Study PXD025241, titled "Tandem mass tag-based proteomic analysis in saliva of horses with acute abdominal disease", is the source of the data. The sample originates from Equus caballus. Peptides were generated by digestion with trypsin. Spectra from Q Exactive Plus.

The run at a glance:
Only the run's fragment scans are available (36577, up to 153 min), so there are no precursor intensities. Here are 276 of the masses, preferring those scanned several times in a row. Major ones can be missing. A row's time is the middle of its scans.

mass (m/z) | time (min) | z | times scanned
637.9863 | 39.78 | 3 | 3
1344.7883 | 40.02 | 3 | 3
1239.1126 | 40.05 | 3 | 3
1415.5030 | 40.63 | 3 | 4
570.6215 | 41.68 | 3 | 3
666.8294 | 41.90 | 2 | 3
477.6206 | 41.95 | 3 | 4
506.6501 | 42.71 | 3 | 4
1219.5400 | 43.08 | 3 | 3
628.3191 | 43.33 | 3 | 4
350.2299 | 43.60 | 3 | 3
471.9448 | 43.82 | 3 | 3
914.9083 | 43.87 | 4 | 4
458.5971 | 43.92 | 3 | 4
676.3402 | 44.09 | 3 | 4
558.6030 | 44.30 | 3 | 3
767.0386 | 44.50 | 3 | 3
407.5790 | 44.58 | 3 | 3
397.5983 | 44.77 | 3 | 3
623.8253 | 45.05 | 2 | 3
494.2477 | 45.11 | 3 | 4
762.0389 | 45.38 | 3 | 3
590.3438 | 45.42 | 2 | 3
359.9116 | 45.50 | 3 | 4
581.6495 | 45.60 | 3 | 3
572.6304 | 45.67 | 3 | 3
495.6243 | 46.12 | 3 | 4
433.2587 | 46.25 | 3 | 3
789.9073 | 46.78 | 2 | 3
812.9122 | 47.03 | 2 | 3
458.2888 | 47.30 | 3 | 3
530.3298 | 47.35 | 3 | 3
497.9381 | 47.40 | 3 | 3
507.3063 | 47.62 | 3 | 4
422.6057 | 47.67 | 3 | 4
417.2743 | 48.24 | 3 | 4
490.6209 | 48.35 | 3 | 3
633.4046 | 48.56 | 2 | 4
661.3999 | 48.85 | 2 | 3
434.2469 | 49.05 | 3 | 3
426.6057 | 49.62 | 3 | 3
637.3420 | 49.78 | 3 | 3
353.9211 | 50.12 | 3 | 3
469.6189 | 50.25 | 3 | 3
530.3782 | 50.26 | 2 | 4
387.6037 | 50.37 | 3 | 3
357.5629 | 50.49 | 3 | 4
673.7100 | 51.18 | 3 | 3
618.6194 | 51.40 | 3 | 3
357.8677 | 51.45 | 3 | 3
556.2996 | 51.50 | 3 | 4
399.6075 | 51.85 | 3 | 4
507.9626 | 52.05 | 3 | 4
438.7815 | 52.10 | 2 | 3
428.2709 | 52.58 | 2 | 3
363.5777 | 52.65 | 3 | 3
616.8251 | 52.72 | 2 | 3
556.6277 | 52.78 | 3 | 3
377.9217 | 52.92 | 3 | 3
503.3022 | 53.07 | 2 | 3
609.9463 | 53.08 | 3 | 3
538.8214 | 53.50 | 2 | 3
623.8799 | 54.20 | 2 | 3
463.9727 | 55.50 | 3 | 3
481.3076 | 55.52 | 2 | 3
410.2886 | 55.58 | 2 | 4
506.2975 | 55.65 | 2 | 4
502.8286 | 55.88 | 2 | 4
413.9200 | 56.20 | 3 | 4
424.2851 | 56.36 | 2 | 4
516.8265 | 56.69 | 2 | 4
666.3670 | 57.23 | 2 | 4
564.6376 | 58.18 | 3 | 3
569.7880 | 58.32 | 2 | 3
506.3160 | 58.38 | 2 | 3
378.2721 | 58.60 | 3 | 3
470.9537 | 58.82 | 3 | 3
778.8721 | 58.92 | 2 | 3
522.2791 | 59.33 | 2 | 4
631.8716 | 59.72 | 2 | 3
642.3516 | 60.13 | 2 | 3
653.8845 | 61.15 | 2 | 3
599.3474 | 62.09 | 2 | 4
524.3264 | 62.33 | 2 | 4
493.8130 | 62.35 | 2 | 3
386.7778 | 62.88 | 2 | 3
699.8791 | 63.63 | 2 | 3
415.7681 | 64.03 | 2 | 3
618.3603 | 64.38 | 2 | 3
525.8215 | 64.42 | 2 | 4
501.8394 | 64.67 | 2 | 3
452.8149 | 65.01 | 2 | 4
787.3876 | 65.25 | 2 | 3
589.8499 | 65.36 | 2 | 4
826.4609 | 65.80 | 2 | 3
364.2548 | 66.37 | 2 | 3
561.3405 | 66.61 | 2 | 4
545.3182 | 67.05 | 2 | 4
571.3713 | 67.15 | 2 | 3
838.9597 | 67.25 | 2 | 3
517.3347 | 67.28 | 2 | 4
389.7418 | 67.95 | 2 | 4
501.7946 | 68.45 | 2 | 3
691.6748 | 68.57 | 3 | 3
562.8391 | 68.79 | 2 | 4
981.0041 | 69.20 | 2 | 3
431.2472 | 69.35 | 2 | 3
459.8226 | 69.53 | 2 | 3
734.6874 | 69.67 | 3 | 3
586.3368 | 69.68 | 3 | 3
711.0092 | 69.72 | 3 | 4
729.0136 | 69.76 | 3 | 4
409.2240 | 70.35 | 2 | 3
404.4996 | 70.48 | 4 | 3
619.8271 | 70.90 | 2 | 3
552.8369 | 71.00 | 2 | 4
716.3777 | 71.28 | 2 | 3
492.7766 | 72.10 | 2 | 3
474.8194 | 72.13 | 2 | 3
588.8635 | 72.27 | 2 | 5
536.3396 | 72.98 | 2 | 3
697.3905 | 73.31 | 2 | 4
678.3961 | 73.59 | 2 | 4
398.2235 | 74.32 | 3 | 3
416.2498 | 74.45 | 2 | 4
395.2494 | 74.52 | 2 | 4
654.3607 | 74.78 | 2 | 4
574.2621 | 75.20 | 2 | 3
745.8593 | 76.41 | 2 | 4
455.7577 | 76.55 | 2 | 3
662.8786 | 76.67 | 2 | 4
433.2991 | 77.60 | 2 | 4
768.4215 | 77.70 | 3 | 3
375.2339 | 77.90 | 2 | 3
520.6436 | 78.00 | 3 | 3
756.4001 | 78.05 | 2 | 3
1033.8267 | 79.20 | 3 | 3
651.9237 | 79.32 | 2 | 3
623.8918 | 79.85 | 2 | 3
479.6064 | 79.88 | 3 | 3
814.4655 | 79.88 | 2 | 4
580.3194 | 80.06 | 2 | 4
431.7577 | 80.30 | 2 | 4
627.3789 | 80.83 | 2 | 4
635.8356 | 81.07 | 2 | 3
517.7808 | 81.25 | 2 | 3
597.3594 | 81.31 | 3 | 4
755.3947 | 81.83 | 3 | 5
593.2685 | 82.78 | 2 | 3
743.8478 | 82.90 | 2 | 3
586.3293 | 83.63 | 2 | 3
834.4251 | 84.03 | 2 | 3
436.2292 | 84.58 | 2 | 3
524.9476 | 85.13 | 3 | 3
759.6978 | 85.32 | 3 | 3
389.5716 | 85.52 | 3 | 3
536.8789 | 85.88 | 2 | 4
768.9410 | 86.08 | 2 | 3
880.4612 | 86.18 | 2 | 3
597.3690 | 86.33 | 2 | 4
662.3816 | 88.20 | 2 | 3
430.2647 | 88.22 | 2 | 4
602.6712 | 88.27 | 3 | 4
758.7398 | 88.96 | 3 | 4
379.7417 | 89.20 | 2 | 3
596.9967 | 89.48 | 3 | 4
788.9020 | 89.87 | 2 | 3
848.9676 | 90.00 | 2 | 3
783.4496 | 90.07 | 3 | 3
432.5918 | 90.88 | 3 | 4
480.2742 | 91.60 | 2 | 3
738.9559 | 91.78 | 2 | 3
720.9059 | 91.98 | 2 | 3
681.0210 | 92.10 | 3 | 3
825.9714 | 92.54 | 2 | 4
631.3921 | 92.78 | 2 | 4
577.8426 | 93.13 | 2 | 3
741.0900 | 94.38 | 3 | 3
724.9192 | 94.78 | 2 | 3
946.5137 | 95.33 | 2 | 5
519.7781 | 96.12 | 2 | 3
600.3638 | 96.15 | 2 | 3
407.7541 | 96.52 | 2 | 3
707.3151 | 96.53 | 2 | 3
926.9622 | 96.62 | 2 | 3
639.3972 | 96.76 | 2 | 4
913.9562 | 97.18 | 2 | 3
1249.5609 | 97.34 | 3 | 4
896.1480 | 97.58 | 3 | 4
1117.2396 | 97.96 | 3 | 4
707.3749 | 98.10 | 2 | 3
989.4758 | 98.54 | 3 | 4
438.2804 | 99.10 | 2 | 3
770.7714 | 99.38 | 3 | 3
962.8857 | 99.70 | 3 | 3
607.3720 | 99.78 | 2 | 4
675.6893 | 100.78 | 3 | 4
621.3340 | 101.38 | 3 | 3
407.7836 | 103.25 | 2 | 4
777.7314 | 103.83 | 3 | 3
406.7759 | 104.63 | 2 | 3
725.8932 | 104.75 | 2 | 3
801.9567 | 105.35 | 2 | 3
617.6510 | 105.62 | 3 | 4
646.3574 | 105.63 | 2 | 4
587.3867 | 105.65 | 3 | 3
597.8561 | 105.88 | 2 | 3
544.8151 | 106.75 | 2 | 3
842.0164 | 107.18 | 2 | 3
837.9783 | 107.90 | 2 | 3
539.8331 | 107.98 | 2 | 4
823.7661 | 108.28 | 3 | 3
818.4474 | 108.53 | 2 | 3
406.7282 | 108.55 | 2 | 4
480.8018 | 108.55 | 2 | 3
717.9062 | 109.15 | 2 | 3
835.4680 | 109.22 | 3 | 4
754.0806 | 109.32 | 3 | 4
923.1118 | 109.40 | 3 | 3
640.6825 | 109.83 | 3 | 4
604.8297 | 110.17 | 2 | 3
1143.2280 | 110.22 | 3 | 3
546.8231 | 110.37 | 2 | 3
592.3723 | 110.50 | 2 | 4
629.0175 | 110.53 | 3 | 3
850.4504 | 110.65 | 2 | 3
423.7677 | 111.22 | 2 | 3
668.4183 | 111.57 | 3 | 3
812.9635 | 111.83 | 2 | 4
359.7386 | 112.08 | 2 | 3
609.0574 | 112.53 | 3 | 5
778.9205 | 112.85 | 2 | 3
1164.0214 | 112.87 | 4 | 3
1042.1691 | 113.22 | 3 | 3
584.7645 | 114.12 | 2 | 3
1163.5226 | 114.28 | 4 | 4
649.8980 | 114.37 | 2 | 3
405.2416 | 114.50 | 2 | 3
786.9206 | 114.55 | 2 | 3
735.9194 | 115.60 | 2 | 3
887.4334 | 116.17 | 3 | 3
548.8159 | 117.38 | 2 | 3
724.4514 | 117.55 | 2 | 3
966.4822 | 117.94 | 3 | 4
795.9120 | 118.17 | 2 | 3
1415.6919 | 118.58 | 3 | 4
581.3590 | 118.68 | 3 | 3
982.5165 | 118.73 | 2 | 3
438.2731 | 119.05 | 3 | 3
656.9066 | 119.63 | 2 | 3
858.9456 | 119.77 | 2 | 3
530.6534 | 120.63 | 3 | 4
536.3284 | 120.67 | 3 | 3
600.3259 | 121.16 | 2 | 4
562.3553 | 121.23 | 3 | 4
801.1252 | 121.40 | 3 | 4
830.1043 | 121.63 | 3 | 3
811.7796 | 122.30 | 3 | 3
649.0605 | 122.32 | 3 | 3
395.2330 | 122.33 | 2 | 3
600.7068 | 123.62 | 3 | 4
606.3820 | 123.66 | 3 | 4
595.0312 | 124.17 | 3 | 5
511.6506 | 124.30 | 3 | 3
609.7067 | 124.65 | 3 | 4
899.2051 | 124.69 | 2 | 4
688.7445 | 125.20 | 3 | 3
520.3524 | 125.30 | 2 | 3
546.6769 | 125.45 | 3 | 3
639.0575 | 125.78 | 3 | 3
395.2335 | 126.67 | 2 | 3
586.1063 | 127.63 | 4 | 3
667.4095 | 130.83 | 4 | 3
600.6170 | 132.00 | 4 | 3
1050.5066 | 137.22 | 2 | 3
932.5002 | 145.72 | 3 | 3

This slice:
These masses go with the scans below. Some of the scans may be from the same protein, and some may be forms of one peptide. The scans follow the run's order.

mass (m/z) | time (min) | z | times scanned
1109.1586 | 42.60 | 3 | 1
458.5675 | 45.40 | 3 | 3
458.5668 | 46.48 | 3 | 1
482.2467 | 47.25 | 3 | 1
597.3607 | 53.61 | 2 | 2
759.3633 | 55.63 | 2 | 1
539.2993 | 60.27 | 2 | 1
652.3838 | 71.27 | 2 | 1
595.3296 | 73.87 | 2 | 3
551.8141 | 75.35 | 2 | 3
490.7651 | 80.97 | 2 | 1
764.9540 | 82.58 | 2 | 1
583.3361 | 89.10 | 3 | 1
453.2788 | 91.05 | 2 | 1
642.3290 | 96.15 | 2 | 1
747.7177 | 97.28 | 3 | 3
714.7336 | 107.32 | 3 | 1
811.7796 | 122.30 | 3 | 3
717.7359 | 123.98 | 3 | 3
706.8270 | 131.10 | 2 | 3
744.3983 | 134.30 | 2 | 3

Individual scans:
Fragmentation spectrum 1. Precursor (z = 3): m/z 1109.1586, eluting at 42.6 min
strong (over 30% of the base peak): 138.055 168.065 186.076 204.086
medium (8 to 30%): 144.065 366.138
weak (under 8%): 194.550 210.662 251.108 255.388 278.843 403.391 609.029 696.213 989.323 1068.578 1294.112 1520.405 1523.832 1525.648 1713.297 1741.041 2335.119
Proposed sequence: unassigned

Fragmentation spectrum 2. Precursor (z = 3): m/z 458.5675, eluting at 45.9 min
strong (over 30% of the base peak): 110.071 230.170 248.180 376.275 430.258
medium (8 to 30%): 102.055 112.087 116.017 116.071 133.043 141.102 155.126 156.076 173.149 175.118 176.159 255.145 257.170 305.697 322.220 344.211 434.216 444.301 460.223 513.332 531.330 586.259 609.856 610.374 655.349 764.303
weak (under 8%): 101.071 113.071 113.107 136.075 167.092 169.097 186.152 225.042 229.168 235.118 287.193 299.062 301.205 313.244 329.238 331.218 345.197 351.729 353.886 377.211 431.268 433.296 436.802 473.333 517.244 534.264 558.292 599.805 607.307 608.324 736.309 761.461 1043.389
Proposed sequence: (tmt)-DDGC(cam)SPHK(tmt) (very strong, 99%)
Peak labels:
- 110.071: immonium H
- 230.170: whole tag
- 376.275: y1
- 257.170: y2^2+
- 513.332: y2
- 133.043: immonium C(cam)
- 305.697: y3^2+
- 460.223: b2
- 764.303: b5
- 517.244: b3
- 736.309: a5
- 345.197: b1

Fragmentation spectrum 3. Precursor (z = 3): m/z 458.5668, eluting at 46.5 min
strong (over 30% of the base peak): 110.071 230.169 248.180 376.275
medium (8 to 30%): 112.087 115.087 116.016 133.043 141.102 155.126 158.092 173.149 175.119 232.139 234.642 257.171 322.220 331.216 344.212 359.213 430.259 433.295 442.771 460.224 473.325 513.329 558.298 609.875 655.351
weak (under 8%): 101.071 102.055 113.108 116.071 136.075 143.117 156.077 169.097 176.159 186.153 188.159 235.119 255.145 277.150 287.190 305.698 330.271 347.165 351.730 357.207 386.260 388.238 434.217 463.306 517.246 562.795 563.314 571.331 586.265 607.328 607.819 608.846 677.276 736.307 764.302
The same precursor as scan 2. Shared peaks include that scan's b2, b3, b5, y1, y2, y2^2+ and y3^2+.
Proposed sequence: (tmt)-DDGC(cam)SPHK(tmt) (very strong, 99%)
Peak labels:
- 110.071: immonium H
- 230.169: whole tag
- 376.275: y1
- 257.171: y2^2+
- 513.329: y2
- 133.043: immonium C(cam)
- 460.224: b2
- 305.698: y3^2+
- 764.302: b5
- 677.276: b4
- 517.246: b3

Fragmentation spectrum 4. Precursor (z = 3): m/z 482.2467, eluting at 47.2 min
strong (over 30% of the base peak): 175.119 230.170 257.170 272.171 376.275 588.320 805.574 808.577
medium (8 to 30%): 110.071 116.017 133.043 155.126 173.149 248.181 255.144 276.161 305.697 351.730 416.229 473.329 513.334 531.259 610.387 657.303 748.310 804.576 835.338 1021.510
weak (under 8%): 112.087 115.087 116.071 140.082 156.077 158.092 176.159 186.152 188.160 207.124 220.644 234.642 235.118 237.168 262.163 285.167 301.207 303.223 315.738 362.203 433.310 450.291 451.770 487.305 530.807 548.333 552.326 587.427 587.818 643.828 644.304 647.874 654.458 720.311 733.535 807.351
Relative to scan 2, the neutral mass is about 71.04 Da heavier. Recurring here: that scan's y1, y2, y2^2+ and y3^2+. Shifted by that mass: that scan's b1 to 416.229 (b2 here), b2 to 531.259 (b3 here), b5 to 835.338 (b6 here).
Proposed sequence: (tmt)-ADDGC(cam)SPHK(tmt) (very strong, 99%)
Peak labels:
- 230.170: whole tag
- 376.275: y1
- 257.170: y2^2+
- 110.071: immonium H
- 513.334: y2
- 531.259: b3
- 305.697: y3^2+
- 610.387: y3
- 133.043: immonium C(cam)
- 835.338: b6
- 748.310: b5
- 416.229: b2
- 720.311: a5
- 807.351: a6
- 301.207: b1

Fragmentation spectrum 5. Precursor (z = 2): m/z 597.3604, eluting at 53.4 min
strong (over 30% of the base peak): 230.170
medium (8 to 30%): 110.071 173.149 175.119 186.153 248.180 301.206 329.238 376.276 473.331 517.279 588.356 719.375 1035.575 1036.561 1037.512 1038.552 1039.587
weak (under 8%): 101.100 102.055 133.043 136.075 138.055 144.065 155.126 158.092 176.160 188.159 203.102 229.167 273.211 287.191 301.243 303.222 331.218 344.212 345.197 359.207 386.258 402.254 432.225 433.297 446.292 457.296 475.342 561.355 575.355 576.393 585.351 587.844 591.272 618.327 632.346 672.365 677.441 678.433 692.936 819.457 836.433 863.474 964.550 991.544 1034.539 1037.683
Proposed sequence: (tmt)-TADTTVK(tmt) (very strong, 99%)
Peak labels:
- 230.170: whole tag
- 376.276: y1
- 517.279: b3
- 588.356: precursor-H2O^2+
- 719.375: b5
- 677.441: y4
- 331.218: b1
- 618.327: b4
- 402.254: b2
- 303.222: a1
- 475.342: y2
- 576.393: y3

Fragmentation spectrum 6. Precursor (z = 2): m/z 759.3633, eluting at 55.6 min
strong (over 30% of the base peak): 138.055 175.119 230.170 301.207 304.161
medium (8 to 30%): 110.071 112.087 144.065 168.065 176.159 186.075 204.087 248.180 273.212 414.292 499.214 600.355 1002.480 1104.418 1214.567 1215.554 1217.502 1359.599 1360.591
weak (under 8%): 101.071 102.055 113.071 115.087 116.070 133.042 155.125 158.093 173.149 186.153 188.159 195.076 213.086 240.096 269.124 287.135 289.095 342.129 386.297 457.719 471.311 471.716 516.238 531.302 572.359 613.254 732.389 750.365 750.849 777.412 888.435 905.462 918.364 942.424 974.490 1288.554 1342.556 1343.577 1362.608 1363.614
Proposed sequence: (tmt)-ALGEC(cam)QNPDER (very strong, 99%)
Peak labels:
- 304.161: y2
- 230.170: whole tag
- 175.119: y1
- 301.207: b1
- 273.212: a1
- 1002.480: b7
- 1214.567: b9
- 600.355: b4
- 414.292: b2
- 499.214: y4-NH3
- 1217.502: y10
- 112.087: immonium R-NH3
- 1104.418: y9
- 918.364: y7
- 471.311: b3
- 213.086: int PD
- 516.238: y4
- 888.435: b6
- 287.135: y2-NH3
- 158.093: y1-NH3
- 342.129: int PDE
- 750.849: precursor-NH3^2+
- 101.071: immonium Q
- 133.042: immonium C(cam)
- 572.359: a4
- 386.297: a2
- 289.095: int C(cam)Q
- 974.490: a7
- 102.055: immonium E
- 613.254: y5-NH3
- 750.365: precursor-H2O^2+

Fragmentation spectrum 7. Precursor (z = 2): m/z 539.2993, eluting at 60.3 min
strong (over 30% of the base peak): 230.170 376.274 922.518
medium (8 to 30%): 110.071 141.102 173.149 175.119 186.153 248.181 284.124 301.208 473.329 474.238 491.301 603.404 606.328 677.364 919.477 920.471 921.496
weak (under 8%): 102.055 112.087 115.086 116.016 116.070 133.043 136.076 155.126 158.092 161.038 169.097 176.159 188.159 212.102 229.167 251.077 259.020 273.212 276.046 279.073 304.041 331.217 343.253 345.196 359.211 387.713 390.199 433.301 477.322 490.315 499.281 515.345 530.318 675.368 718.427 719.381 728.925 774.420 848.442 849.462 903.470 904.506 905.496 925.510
Proposed sequence: (tmt)-ALTC(cam)VER (weak, 40%)
Peak labels:
- 230.170: whole tag
- 175.119: y1
- 301.208: b1
- 133.043: immonium C(cam)
- 675.368: b4
- 273.212: a1
- 158.092: y1-NH3
- 102.055: immonium E
- 515.345: b3
- 112.087: immonium R-NH3
- 903.470: b6

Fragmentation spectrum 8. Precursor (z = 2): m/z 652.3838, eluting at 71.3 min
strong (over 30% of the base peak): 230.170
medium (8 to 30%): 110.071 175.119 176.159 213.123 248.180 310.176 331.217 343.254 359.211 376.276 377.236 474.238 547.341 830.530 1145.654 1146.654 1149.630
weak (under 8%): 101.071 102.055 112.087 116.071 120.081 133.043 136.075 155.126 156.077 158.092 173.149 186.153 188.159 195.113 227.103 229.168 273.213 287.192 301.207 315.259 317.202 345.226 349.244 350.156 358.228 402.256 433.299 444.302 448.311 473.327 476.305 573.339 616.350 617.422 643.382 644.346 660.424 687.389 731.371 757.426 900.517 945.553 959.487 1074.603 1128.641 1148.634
Proposed sequence: (tmt)-EN(deam)GLIGNK(tmt) (very strong, 98%)
Peak labels:
- 230.170: whole tag
- 474.238: b2
- 830.530: y6
- 376.276: y1
- 359.211: b1
- 331.217: a1
- 547.341: y3
- 644.346: b4
- 616.350: a4
- 102.055: immonium E
- 660.424: y4
- 757.426: b5
- 643.382: precursor-H2O^2+
- 945.553: y7

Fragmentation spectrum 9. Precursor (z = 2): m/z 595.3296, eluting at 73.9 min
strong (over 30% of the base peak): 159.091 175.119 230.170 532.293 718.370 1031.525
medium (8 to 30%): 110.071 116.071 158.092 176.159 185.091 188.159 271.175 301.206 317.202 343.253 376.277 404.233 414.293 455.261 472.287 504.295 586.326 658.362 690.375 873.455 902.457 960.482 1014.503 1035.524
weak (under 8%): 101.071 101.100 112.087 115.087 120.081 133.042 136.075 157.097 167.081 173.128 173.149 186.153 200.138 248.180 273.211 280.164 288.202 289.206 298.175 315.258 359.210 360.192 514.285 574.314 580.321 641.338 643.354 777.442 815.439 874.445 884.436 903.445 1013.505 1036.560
Proposed sequence: (tmt)-SSQWPSIR (very strong, 99%)
Peak labels:
- 230.170: whole tag
- 175.119: y1
- 532.293: b3
- 159.091: immonium W
- 718.370: b4
- 455.261: y4-NH3
- 472.287: y4
- 690.375: a4
- 504.295: a3
- 158.092: y1-NH3
- 404.233: b2
- 185.091: int PS
- 902.457: b6
- 317.202: b1
- 586.326: precursor-H2O^2+
- 873.455: y7
- 271.175: y2-NH3
- 658.362: y5
- 289.206: a1
- 101.071: immonium Q
- 112.087: immonium R-NH3
- 157.097: int PS-CO
- 884.436: b6-H2O
- 280.164: int PSI-H2O
- 167.081: int PS-H2O
- 641.338: y5-NH3
- 288.202: y2
- 298.175: int PSI
- 514.285: b3-H2O

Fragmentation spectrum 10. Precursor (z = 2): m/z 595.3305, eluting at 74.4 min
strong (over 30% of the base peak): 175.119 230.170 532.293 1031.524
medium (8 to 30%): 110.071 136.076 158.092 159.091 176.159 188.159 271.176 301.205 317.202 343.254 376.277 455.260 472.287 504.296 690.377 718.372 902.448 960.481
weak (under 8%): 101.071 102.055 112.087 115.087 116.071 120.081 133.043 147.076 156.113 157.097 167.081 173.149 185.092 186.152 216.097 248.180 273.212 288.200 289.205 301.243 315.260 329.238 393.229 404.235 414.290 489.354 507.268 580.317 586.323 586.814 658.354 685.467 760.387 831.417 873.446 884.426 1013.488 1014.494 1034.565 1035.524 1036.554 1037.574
The same precursor as scan 9. Shared peaks include scan 9's b2, b3, b4, b6, y1, y2, y4 and y7.
Proposed sequence: (tmt)-SSQWPSIR (very strong, 99%)
Peak labels:
- 230.170: whole tag
- 175.119: y1
- 532.293: b3
- 159.091: immonium W
- 718.372: b4
- 455.260: y4-NH3
- 690.377: a4
- 472.287: y4
- 317.202: b1
- 158.092: y1-NH3
- 504.296: a3
- 902.448: b6
- 271.176: y2-NH3
- 404.235: b2
- 873.446: y7
- 586.323: precursor-H2O^2+
- 112.087: immonium R-NH3
- 289.205: a1
- 586.814: precursor-NH3^2+
- 101.071: immonium Q
- 288.200: y2

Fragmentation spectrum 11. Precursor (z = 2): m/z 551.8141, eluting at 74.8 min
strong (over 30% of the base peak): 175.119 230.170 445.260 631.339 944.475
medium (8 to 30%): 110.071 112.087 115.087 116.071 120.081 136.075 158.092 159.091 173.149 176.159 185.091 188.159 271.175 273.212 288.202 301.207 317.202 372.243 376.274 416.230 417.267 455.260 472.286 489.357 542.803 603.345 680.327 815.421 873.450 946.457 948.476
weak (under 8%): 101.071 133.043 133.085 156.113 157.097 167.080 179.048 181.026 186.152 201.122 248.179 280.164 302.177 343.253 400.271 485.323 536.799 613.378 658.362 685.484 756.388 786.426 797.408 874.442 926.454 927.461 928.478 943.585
Against scan 9, the neutral mass is about 87.03 Da lighter. Shared peaks include that scan's b1, y1, y2, y4 and y5. Shifted by that mass: scan 9's b3 to 445.260 (b2 here), b4 to 631.339 (b3 here), b6 to 815.421 (b5 here), y7 to 786.426 (y6 here).
Proposed sequence: (tmt)-SQWPSIR (strong, 95%)
Peak labels:
- 230.170: whole tag
- 175.119: y1
- 445.260: b2
- 631.339: b3
- 159.091: immonium W
- 455.260: y4-NH3
- 158.092: y1-NH3
- 603.345: a3
- 317.202: b1
- 815.421: b5
- 472.286: y4
- 271.175: y2-NH3
- 185.091: int PS
- 417.267: a2
- 112.087: immonium R-NH3
- 542.803: precursor-H2O^2+
- 288.202: y2
- 658.362: y5
- 786.426: y6
- 101.071: immonium Q
- 167.080: int PS-H2O
- 797.408: b5-H2O
- 157.097: int PS-CO
- 201.122: int SI

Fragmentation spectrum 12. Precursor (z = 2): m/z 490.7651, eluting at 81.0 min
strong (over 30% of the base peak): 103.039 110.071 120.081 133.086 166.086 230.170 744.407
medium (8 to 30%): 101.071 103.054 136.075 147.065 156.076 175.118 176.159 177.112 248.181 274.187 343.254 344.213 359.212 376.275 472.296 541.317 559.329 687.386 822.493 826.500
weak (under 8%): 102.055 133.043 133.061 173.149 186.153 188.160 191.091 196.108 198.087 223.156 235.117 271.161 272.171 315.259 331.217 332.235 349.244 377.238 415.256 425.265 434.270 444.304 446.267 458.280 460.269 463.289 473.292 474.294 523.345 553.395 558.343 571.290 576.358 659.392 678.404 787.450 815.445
Proposed sequence: (tmt)-EISQGAF (very strong, 99%)
Peak labels:
- 120.081: immonium F
- 230.170: whole tag
- 166.086: y1
- 744.407: b5
- 359.212: b1
- 472.296: b2
- 559.329: b3
- 541.317: b3-H2O
- 101.071: immonium Q
- 687.386: b4
- 331.217: a1
- 444.304: a2
- 659.392: a4
- 102.055: immonium E
- 815.445: b6
- 787.450: a6

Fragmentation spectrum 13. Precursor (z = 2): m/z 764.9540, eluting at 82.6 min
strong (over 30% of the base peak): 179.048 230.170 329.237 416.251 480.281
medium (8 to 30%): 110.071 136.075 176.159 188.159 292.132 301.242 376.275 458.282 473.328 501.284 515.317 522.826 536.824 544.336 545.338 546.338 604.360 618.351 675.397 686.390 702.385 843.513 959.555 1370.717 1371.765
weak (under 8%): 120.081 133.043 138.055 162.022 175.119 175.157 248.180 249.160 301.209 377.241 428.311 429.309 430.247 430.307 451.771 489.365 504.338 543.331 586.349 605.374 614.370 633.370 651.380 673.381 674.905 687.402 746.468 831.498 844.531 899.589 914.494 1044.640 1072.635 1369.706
Proposed sequence: (tmt)-VEIDPEIQK(tmt) (weak, 50%); (tmt)-VELDPEIQK(tmt) (weak, 50%)
I/L variants: identical fragment masses.
Peak labels, taking the likeliest candidate:
- 230.170: whole tag
- 329.237: b1
- 301.242: a1
- 686.390: b4
- 843.513: y5
- 376.275: y1
- 458.282: b2
- 746.468: y4
- 504.338: y2

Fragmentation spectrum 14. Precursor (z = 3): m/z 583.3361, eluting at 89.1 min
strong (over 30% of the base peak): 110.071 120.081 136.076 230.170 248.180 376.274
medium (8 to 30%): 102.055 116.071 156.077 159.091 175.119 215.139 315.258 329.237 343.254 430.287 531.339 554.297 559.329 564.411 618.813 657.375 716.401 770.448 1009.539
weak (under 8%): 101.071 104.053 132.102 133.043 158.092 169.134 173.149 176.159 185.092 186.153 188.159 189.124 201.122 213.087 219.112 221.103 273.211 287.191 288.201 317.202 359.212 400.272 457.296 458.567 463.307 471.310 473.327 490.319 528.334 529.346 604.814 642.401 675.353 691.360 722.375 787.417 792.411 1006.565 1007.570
Proposed sequence: (tmt)-QVAELFNPENK(tmt) at M+1 (weak, 50%)
Peak labels:
- 230.170: whole tag
- 120.081: immonium F
- 376.274: y1
- 102.055: immonium E
- 657.375: b4
- 716.401: y4
- 770.448: b5
- 490.319: y2
- 457.296: b2
- 101.071: immonium Q
- 528.334: b3

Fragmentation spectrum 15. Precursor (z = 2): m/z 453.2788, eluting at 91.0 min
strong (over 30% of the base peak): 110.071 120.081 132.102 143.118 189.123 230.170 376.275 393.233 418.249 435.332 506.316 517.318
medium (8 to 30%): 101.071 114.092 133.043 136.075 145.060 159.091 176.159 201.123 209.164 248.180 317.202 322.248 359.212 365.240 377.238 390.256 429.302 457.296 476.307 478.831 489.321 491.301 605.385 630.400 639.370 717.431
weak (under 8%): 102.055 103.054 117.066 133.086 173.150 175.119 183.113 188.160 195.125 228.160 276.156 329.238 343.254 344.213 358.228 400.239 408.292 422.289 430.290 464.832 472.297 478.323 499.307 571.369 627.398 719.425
Proposed sequence: (tmt)-SISISVA (strong, 90%)
Peak labels:
- 230.170: whole tag
- 517.318: b3
- 189.123: y2
- 630.400: b4
- 489.321: a3
- 317.202: b1
- 717.431: b5
- 430.290: b2
- 499.307: b3-H2O
- 276.156: y3

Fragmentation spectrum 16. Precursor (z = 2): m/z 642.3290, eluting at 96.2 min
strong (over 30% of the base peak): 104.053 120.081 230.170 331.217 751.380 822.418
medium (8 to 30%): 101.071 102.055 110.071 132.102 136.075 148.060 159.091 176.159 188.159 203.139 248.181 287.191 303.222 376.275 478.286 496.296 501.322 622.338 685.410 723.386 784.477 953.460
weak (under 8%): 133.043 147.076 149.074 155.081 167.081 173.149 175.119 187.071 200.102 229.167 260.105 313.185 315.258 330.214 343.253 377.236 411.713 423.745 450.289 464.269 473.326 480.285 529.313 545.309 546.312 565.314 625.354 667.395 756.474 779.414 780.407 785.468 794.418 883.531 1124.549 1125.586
Proposed sequence: (tmt)-FSTGEAMQAL (very strong, 99%)
Peak labels:
- 230.170: whole tag
- 822.418: b6
- 751.380: b5
- 120.081: immonium F
- 104.053: immonium M
- 101.071: immonium Q
- 132.102: y1
- 953.460: b7
- 102.055: immonium E
- 723.386: a5
- 622.338: b4
- 203.139: y2
- 377.236: b1
- 464.269: b2
- 794.418: a6
- 565.314: b3
- 313.185: y3-H2O

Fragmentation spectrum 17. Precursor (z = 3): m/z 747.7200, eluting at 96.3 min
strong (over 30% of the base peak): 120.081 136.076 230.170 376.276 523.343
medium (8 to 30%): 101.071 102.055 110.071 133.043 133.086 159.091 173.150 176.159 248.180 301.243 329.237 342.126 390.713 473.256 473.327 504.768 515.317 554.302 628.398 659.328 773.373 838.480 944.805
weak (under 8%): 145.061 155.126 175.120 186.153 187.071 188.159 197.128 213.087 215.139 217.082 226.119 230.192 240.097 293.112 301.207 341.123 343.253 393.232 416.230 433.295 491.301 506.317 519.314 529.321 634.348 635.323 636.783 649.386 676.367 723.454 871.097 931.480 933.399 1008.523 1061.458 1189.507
Proposed sequence: (tmt)-NEWNC(cam)QQTLDTVFK(tmt) (very strong, 99%)
Peak labels:
- 230.170: whole tag
- 376.276: y1
- 120.081: immonium F
- 523.343: y2
- 473.256: b2
- 101.071: immonium Q
- 133.043: immonium C(cam)
- 773.373: b4
- 102.055: immonium E
- 838.480: y5
- 659.328: b3
- 159.091: immonium W
- 933.399: b5
- 723.454: y4
- 1061.458: b6
- 1189.507: b7
- 506.317: y2-NH3

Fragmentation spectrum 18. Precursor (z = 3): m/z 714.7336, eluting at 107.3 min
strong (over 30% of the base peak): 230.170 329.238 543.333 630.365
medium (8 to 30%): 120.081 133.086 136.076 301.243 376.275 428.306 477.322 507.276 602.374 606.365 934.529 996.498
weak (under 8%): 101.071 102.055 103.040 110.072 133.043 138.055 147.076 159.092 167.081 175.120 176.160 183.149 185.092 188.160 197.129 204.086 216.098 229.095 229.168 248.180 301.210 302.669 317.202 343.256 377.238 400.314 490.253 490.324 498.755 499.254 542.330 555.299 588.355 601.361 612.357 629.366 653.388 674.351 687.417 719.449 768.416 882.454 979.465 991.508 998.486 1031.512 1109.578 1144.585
Proposed sequence: (tmt)-FIYDNNLVSQLETK(tmt) (very strong, 99%)
Peak labels:
- 230.170: whole tag
- 996.498: b6
- 136.076: immonium Y
- 120.081: immonium F
- 477.322: y2
- 606.365: y3
- 376.275: y1
- 719.449: y4
- 490.324: b2
- 768.416: b4
- 882.454: b5
- 102.055: immonium E
- 653.388: b3
- 377.238: b1
- 1109.578: b7
- 101.071: immonium Q
- 588.355: y3-H2O
- 979.465: b6-NH3

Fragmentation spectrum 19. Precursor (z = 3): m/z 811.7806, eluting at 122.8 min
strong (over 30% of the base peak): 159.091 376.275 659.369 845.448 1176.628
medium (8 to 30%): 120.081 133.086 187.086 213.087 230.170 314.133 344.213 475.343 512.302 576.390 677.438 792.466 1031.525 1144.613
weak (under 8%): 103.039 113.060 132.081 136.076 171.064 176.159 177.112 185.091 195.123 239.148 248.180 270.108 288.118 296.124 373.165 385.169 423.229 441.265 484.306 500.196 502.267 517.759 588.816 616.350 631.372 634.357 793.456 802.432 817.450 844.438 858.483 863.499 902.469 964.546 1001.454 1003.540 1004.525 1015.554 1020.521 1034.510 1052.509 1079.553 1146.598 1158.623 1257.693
Against scan 5, this peptide measures about 1239.61 Da heavier. The peaks in common include that scan's y1, y2, y3 and y4.
Proposed sequence: (tmt)-NPAFWWLIPDTADTTVK(tmt) (very strong, 99%)
Peak labels:
- 159.091: immonium W
- 845.448: b5
- 659.369: b4
- 1176.628: y9
- 376.275: y1
- 230.170: whole tag
- 1031.525: b6
- 512.302: b3
- 677.438: y4
- 1144.613: b7
- 213.087: int PD
- 344.213: b1
- 475.343: y2
- 576.390: y3
- 120.081: immonium F
- 792.466: y5
- 314.133: int PDT
- 817.450: a5
- 500.196: int PDTAD
- 863.499: y6
- 964.546: y7
- 185.091: int PD-CO
- 296.124: int PDT-H2O
- 631.372: a4
- 1257.693: b8
- 1158.623: y9-H2O
- 588.816: y9^2+
- 270.108: int DTA-H2O
- 441.265: b2
- 385.169: int PDTA
- 373.165: int WW
- 484.306: a3
- 288.118: int DTA

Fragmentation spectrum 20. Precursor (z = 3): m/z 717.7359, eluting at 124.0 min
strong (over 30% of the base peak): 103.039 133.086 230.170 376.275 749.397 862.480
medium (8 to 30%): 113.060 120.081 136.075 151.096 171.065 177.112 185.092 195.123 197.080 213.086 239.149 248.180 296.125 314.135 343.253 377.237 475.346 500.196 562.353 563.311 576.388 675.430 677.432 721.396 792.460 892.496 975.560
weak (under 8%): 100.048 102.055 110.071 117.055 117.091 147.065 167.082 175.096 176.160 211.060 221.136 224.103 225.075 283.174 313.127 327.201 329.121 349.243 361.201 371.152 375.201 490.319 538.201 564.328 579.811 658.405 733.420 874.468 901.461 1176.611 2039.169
Against scan 19, this peptide measures about 282.13 Da lighter. Shared peaks include that scan's y1, y2, y3, y4, y5 and y9. Shifted by that mass: that scan's b4 to 377.237 (b1 here), b5 to 563.311 (b2 here), b6 to 749.397 (b3 here), b7 to 862.480 (b4 here), b8 to 975.560 (b5 here).
Proposed sequence: (tmt)-FWWLIPDTADTTVK(tmt) (very strong, 99%)
Peak labels:
- 376.275: y1
- 862.480: b4
- 749.397: b3
- 230.170: whole tag
- 563.311: b2
- 475.346: y2
- 314.135: int PDT
- 120.081: immonium F
- 377.237: b1
- 975.560: b5
- 677.432: y4
- 576.388: y3
- 792.460: y5
- 500.196: int PDTAD
- 721.396: a3
- 1176.611: y9
- 349.243: a1
- 579.811: y9-H2O^2+

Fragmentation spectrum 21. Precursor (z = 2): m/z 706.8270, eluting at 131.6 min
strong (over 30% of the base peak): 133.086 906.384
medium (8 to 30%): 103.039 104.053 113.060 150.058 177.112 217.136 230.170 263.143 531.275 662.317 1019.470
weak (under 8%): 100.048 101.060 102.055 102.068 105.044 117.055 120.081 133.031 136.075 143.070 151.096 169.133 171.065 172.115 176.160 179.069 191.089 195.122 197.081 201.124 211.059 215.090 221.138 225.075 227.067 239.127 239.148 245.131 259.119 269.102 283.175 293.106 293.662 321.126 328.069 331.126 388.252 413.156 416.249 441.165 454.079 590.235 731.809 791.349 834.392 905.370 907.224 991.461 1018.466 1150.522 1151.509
Proposed sequence: (tmt)-WDMEDIMLM (very strong, 99%)
Peak labels:
- 906.384: b5
- 1019.470: b6
- 104.053: immonium M
- 531.275: b2
- 150.058: y1
- 230.170: whole tag
- 263.143: y2
- 662.317: b3
- 1150.522: b7
- 791.349: b4
- 416.249: b1
- 245.131: y2-H2O
- 102.055: immonium E
- 388.252: a1

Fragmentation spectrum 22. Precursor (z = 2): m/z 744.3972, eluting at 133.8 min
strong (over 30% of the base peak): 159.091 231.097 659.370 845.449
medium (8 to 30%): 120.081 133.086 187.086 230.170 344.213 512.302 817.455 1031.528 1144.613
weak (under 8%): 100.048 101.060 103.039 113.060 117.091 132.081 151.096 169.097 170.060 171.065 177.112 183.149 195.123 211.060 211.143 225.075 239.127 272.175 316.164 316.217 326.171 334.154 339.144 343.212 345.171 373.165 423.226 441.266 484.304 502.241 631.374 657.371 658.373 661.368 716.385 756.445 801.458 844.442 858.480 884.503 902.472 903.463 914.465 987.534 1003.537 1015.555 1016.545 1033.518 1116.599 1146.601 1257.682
Relative to scan 19, this peptide measures about 945.54 Da lighter. Recurring here: scan 19's b1, b2, b3, b4, b5, b6 and b7.
Proposed sequence: (tmt)-NPAFWWLIPD (very strong, 99%)
Peak labels:
- 159.091: immonium W
- 231.097: y2
- 659.370: b4
- 845.449: b5
- 512.302: b3
- 344.213: b1
- 1031.528: b6
- 817.455: a5
- 1144.613: b7
- 230.170: whole tag
- 120.081: immonium F
- 631.374: a4
- 183.149: int IP-CO
- 1003.537: a6
- 484.304: a3
- 326.171: y3-H2O
- 211.143: int IP
- 316.217: a1
- 373.165: int WW
- 441.266: b2
- 316.164: int PAF
- 345.171: int WW-CO
- 502.241: int PAFW
- 169.097: int PA
- 334.154: int FW

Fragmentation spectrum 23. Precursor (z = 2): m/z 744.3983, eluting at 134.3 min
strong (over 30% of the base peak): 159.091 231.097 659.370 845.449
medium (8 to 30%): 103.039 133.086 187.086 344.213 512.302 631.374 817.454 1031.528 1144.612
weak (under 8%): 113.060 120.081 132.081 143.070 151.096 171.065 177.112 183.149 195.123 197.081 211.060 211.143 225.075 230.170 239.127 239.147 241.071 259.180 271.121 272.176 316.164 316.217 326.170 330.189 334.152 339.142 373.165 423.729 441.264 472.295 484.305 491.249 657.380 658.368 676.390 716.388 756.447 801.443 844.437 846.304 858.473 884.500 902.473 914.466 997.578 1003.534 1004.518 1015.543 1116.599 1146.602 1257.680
The same precursor as scan 22. Shared peaks include that scan's b1, b2, b3, b4, b5, b6, b7 and y2.
Proposed sequence: (tmt)-NPAFWWLIPD (very strong, 99%)
Peak labels:
- 159.091: immonium W
- 231.097: y2
- 659.370: b4
- 845.449: b5
- 512.302: b3
- 344.213: b1
- 1031.528: b6
- 1144.612: b7
- 817.454: a5
- 631.374: a4
- 230.170: whole tag
- 120.081: immonium F
- 183.149: int IP-CO
- 1003.534: a6
- 316.217: a1
- 441.264: b2
- 326.170: y3-H2O
- 484.305: a3
- 373.165: int WW
- 211.143: int IP
- 316.164: int PAF
- 334.152: int FW

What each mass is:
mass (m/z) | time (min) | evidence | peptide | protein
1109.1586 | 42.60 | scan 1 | not assigned | -
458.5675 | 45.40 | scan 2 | (tmt)-DDGC(cam)SPHK(tmt) | LYPD3
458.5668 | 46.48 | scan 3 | (tmt)-DDGC(cam)SPHK(tmt) | LYPD3
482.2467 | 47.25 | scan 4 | (tmt)-ADDGC(cam)SPHK(tmt) | LYPD3
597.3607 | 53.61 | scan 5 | (tmt)-TADTTVK(tmt) | DNASE1
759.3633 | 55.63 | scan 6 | (tmt)-ALGEC(cam)QNPDER | TCN1
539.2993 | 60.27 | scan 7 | (tmt)-ALTC(cam)VER (only a guess) | TCN1, if the peptide is right
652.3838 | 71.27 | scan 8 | (tmt)-EN(deam)GLIGNK(tmt) | TCN1
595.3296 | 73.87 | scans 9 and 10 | (tmt)-SSQWPSIR | DNASE1
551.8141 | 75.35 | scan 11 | (tmt)-SQWPSIR | DNASE1
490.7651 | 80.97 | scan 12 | (tmt)-EISQGAF | TCN1
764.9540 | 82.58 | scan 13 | (tmt)-VEIDPEIQK(tmt) (I or L uncertain) | KRT1 of Homo sapiens (or a close relative), a contaminant
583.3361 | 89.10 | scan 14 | (tmt)-QVAELFNPENK(tmt) at M+1 (uncertain) | TCN1, if the peptide is right
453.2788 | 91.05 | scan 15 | (tmt)-SISISVA | KRT1 of Homo sapiens (or a close relative), a contaminant
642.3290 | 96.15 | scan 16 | (tmt)-FSTGEAMQAL | TCN1
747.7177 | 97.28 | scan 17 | (tmt)-NEWNC(cam)QQTLDTVFK(tmt) | TCN1
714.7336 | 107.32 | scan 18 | (tmt)-FIYDNNLVSQLETK(tmt) | TCN1
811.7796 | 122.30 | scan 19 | (tmt)-NPAFWWLIPDTADTTVK(tmt) | DNASE1
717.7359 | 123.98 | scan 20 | (tmt)-FWWLIPDTADTTVK(tmt) | DNASE1
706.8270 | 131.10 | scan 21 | (tmt)-WDMEDIMLM | DNASE1
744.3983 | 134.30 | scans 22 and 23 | (tmt)-NPAFWWLIPD | DNASE1

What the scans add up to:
- Scans 2, 3 and 4: 2 peptides of Ly6/PLAUR domain-containing protein 3 (LYPD3, F6T8J7). These scans cover residues 43-51 of its 353 residues.
- Scans 5, 9, 10, 11, 19, 20, 21, 22 and 23: 7 peptides of Deoxyribonuclease-1 (DNASE1, Q4AEE3). These scans cover residues 180-188, 200-207 and 211-227 of its 282 residues.
- Scans 6, 8, 12, 16, 17 and 18: 6 peptides of Transcobalamin 1 (TCN1, A0A9L0T6I6). These scans cover residues 108-132, 238-255 and 265-285 of its 436 residues. Scans 7 and 14 may belong here too.
- Scans 13 and 15: 2 peptides of Keratin, type II cytoskeletal 1 (KRT1, P04264, Homo sapiens), a common contaminant. These scans cover residues 75-81 and 167-175 of its 644 residues.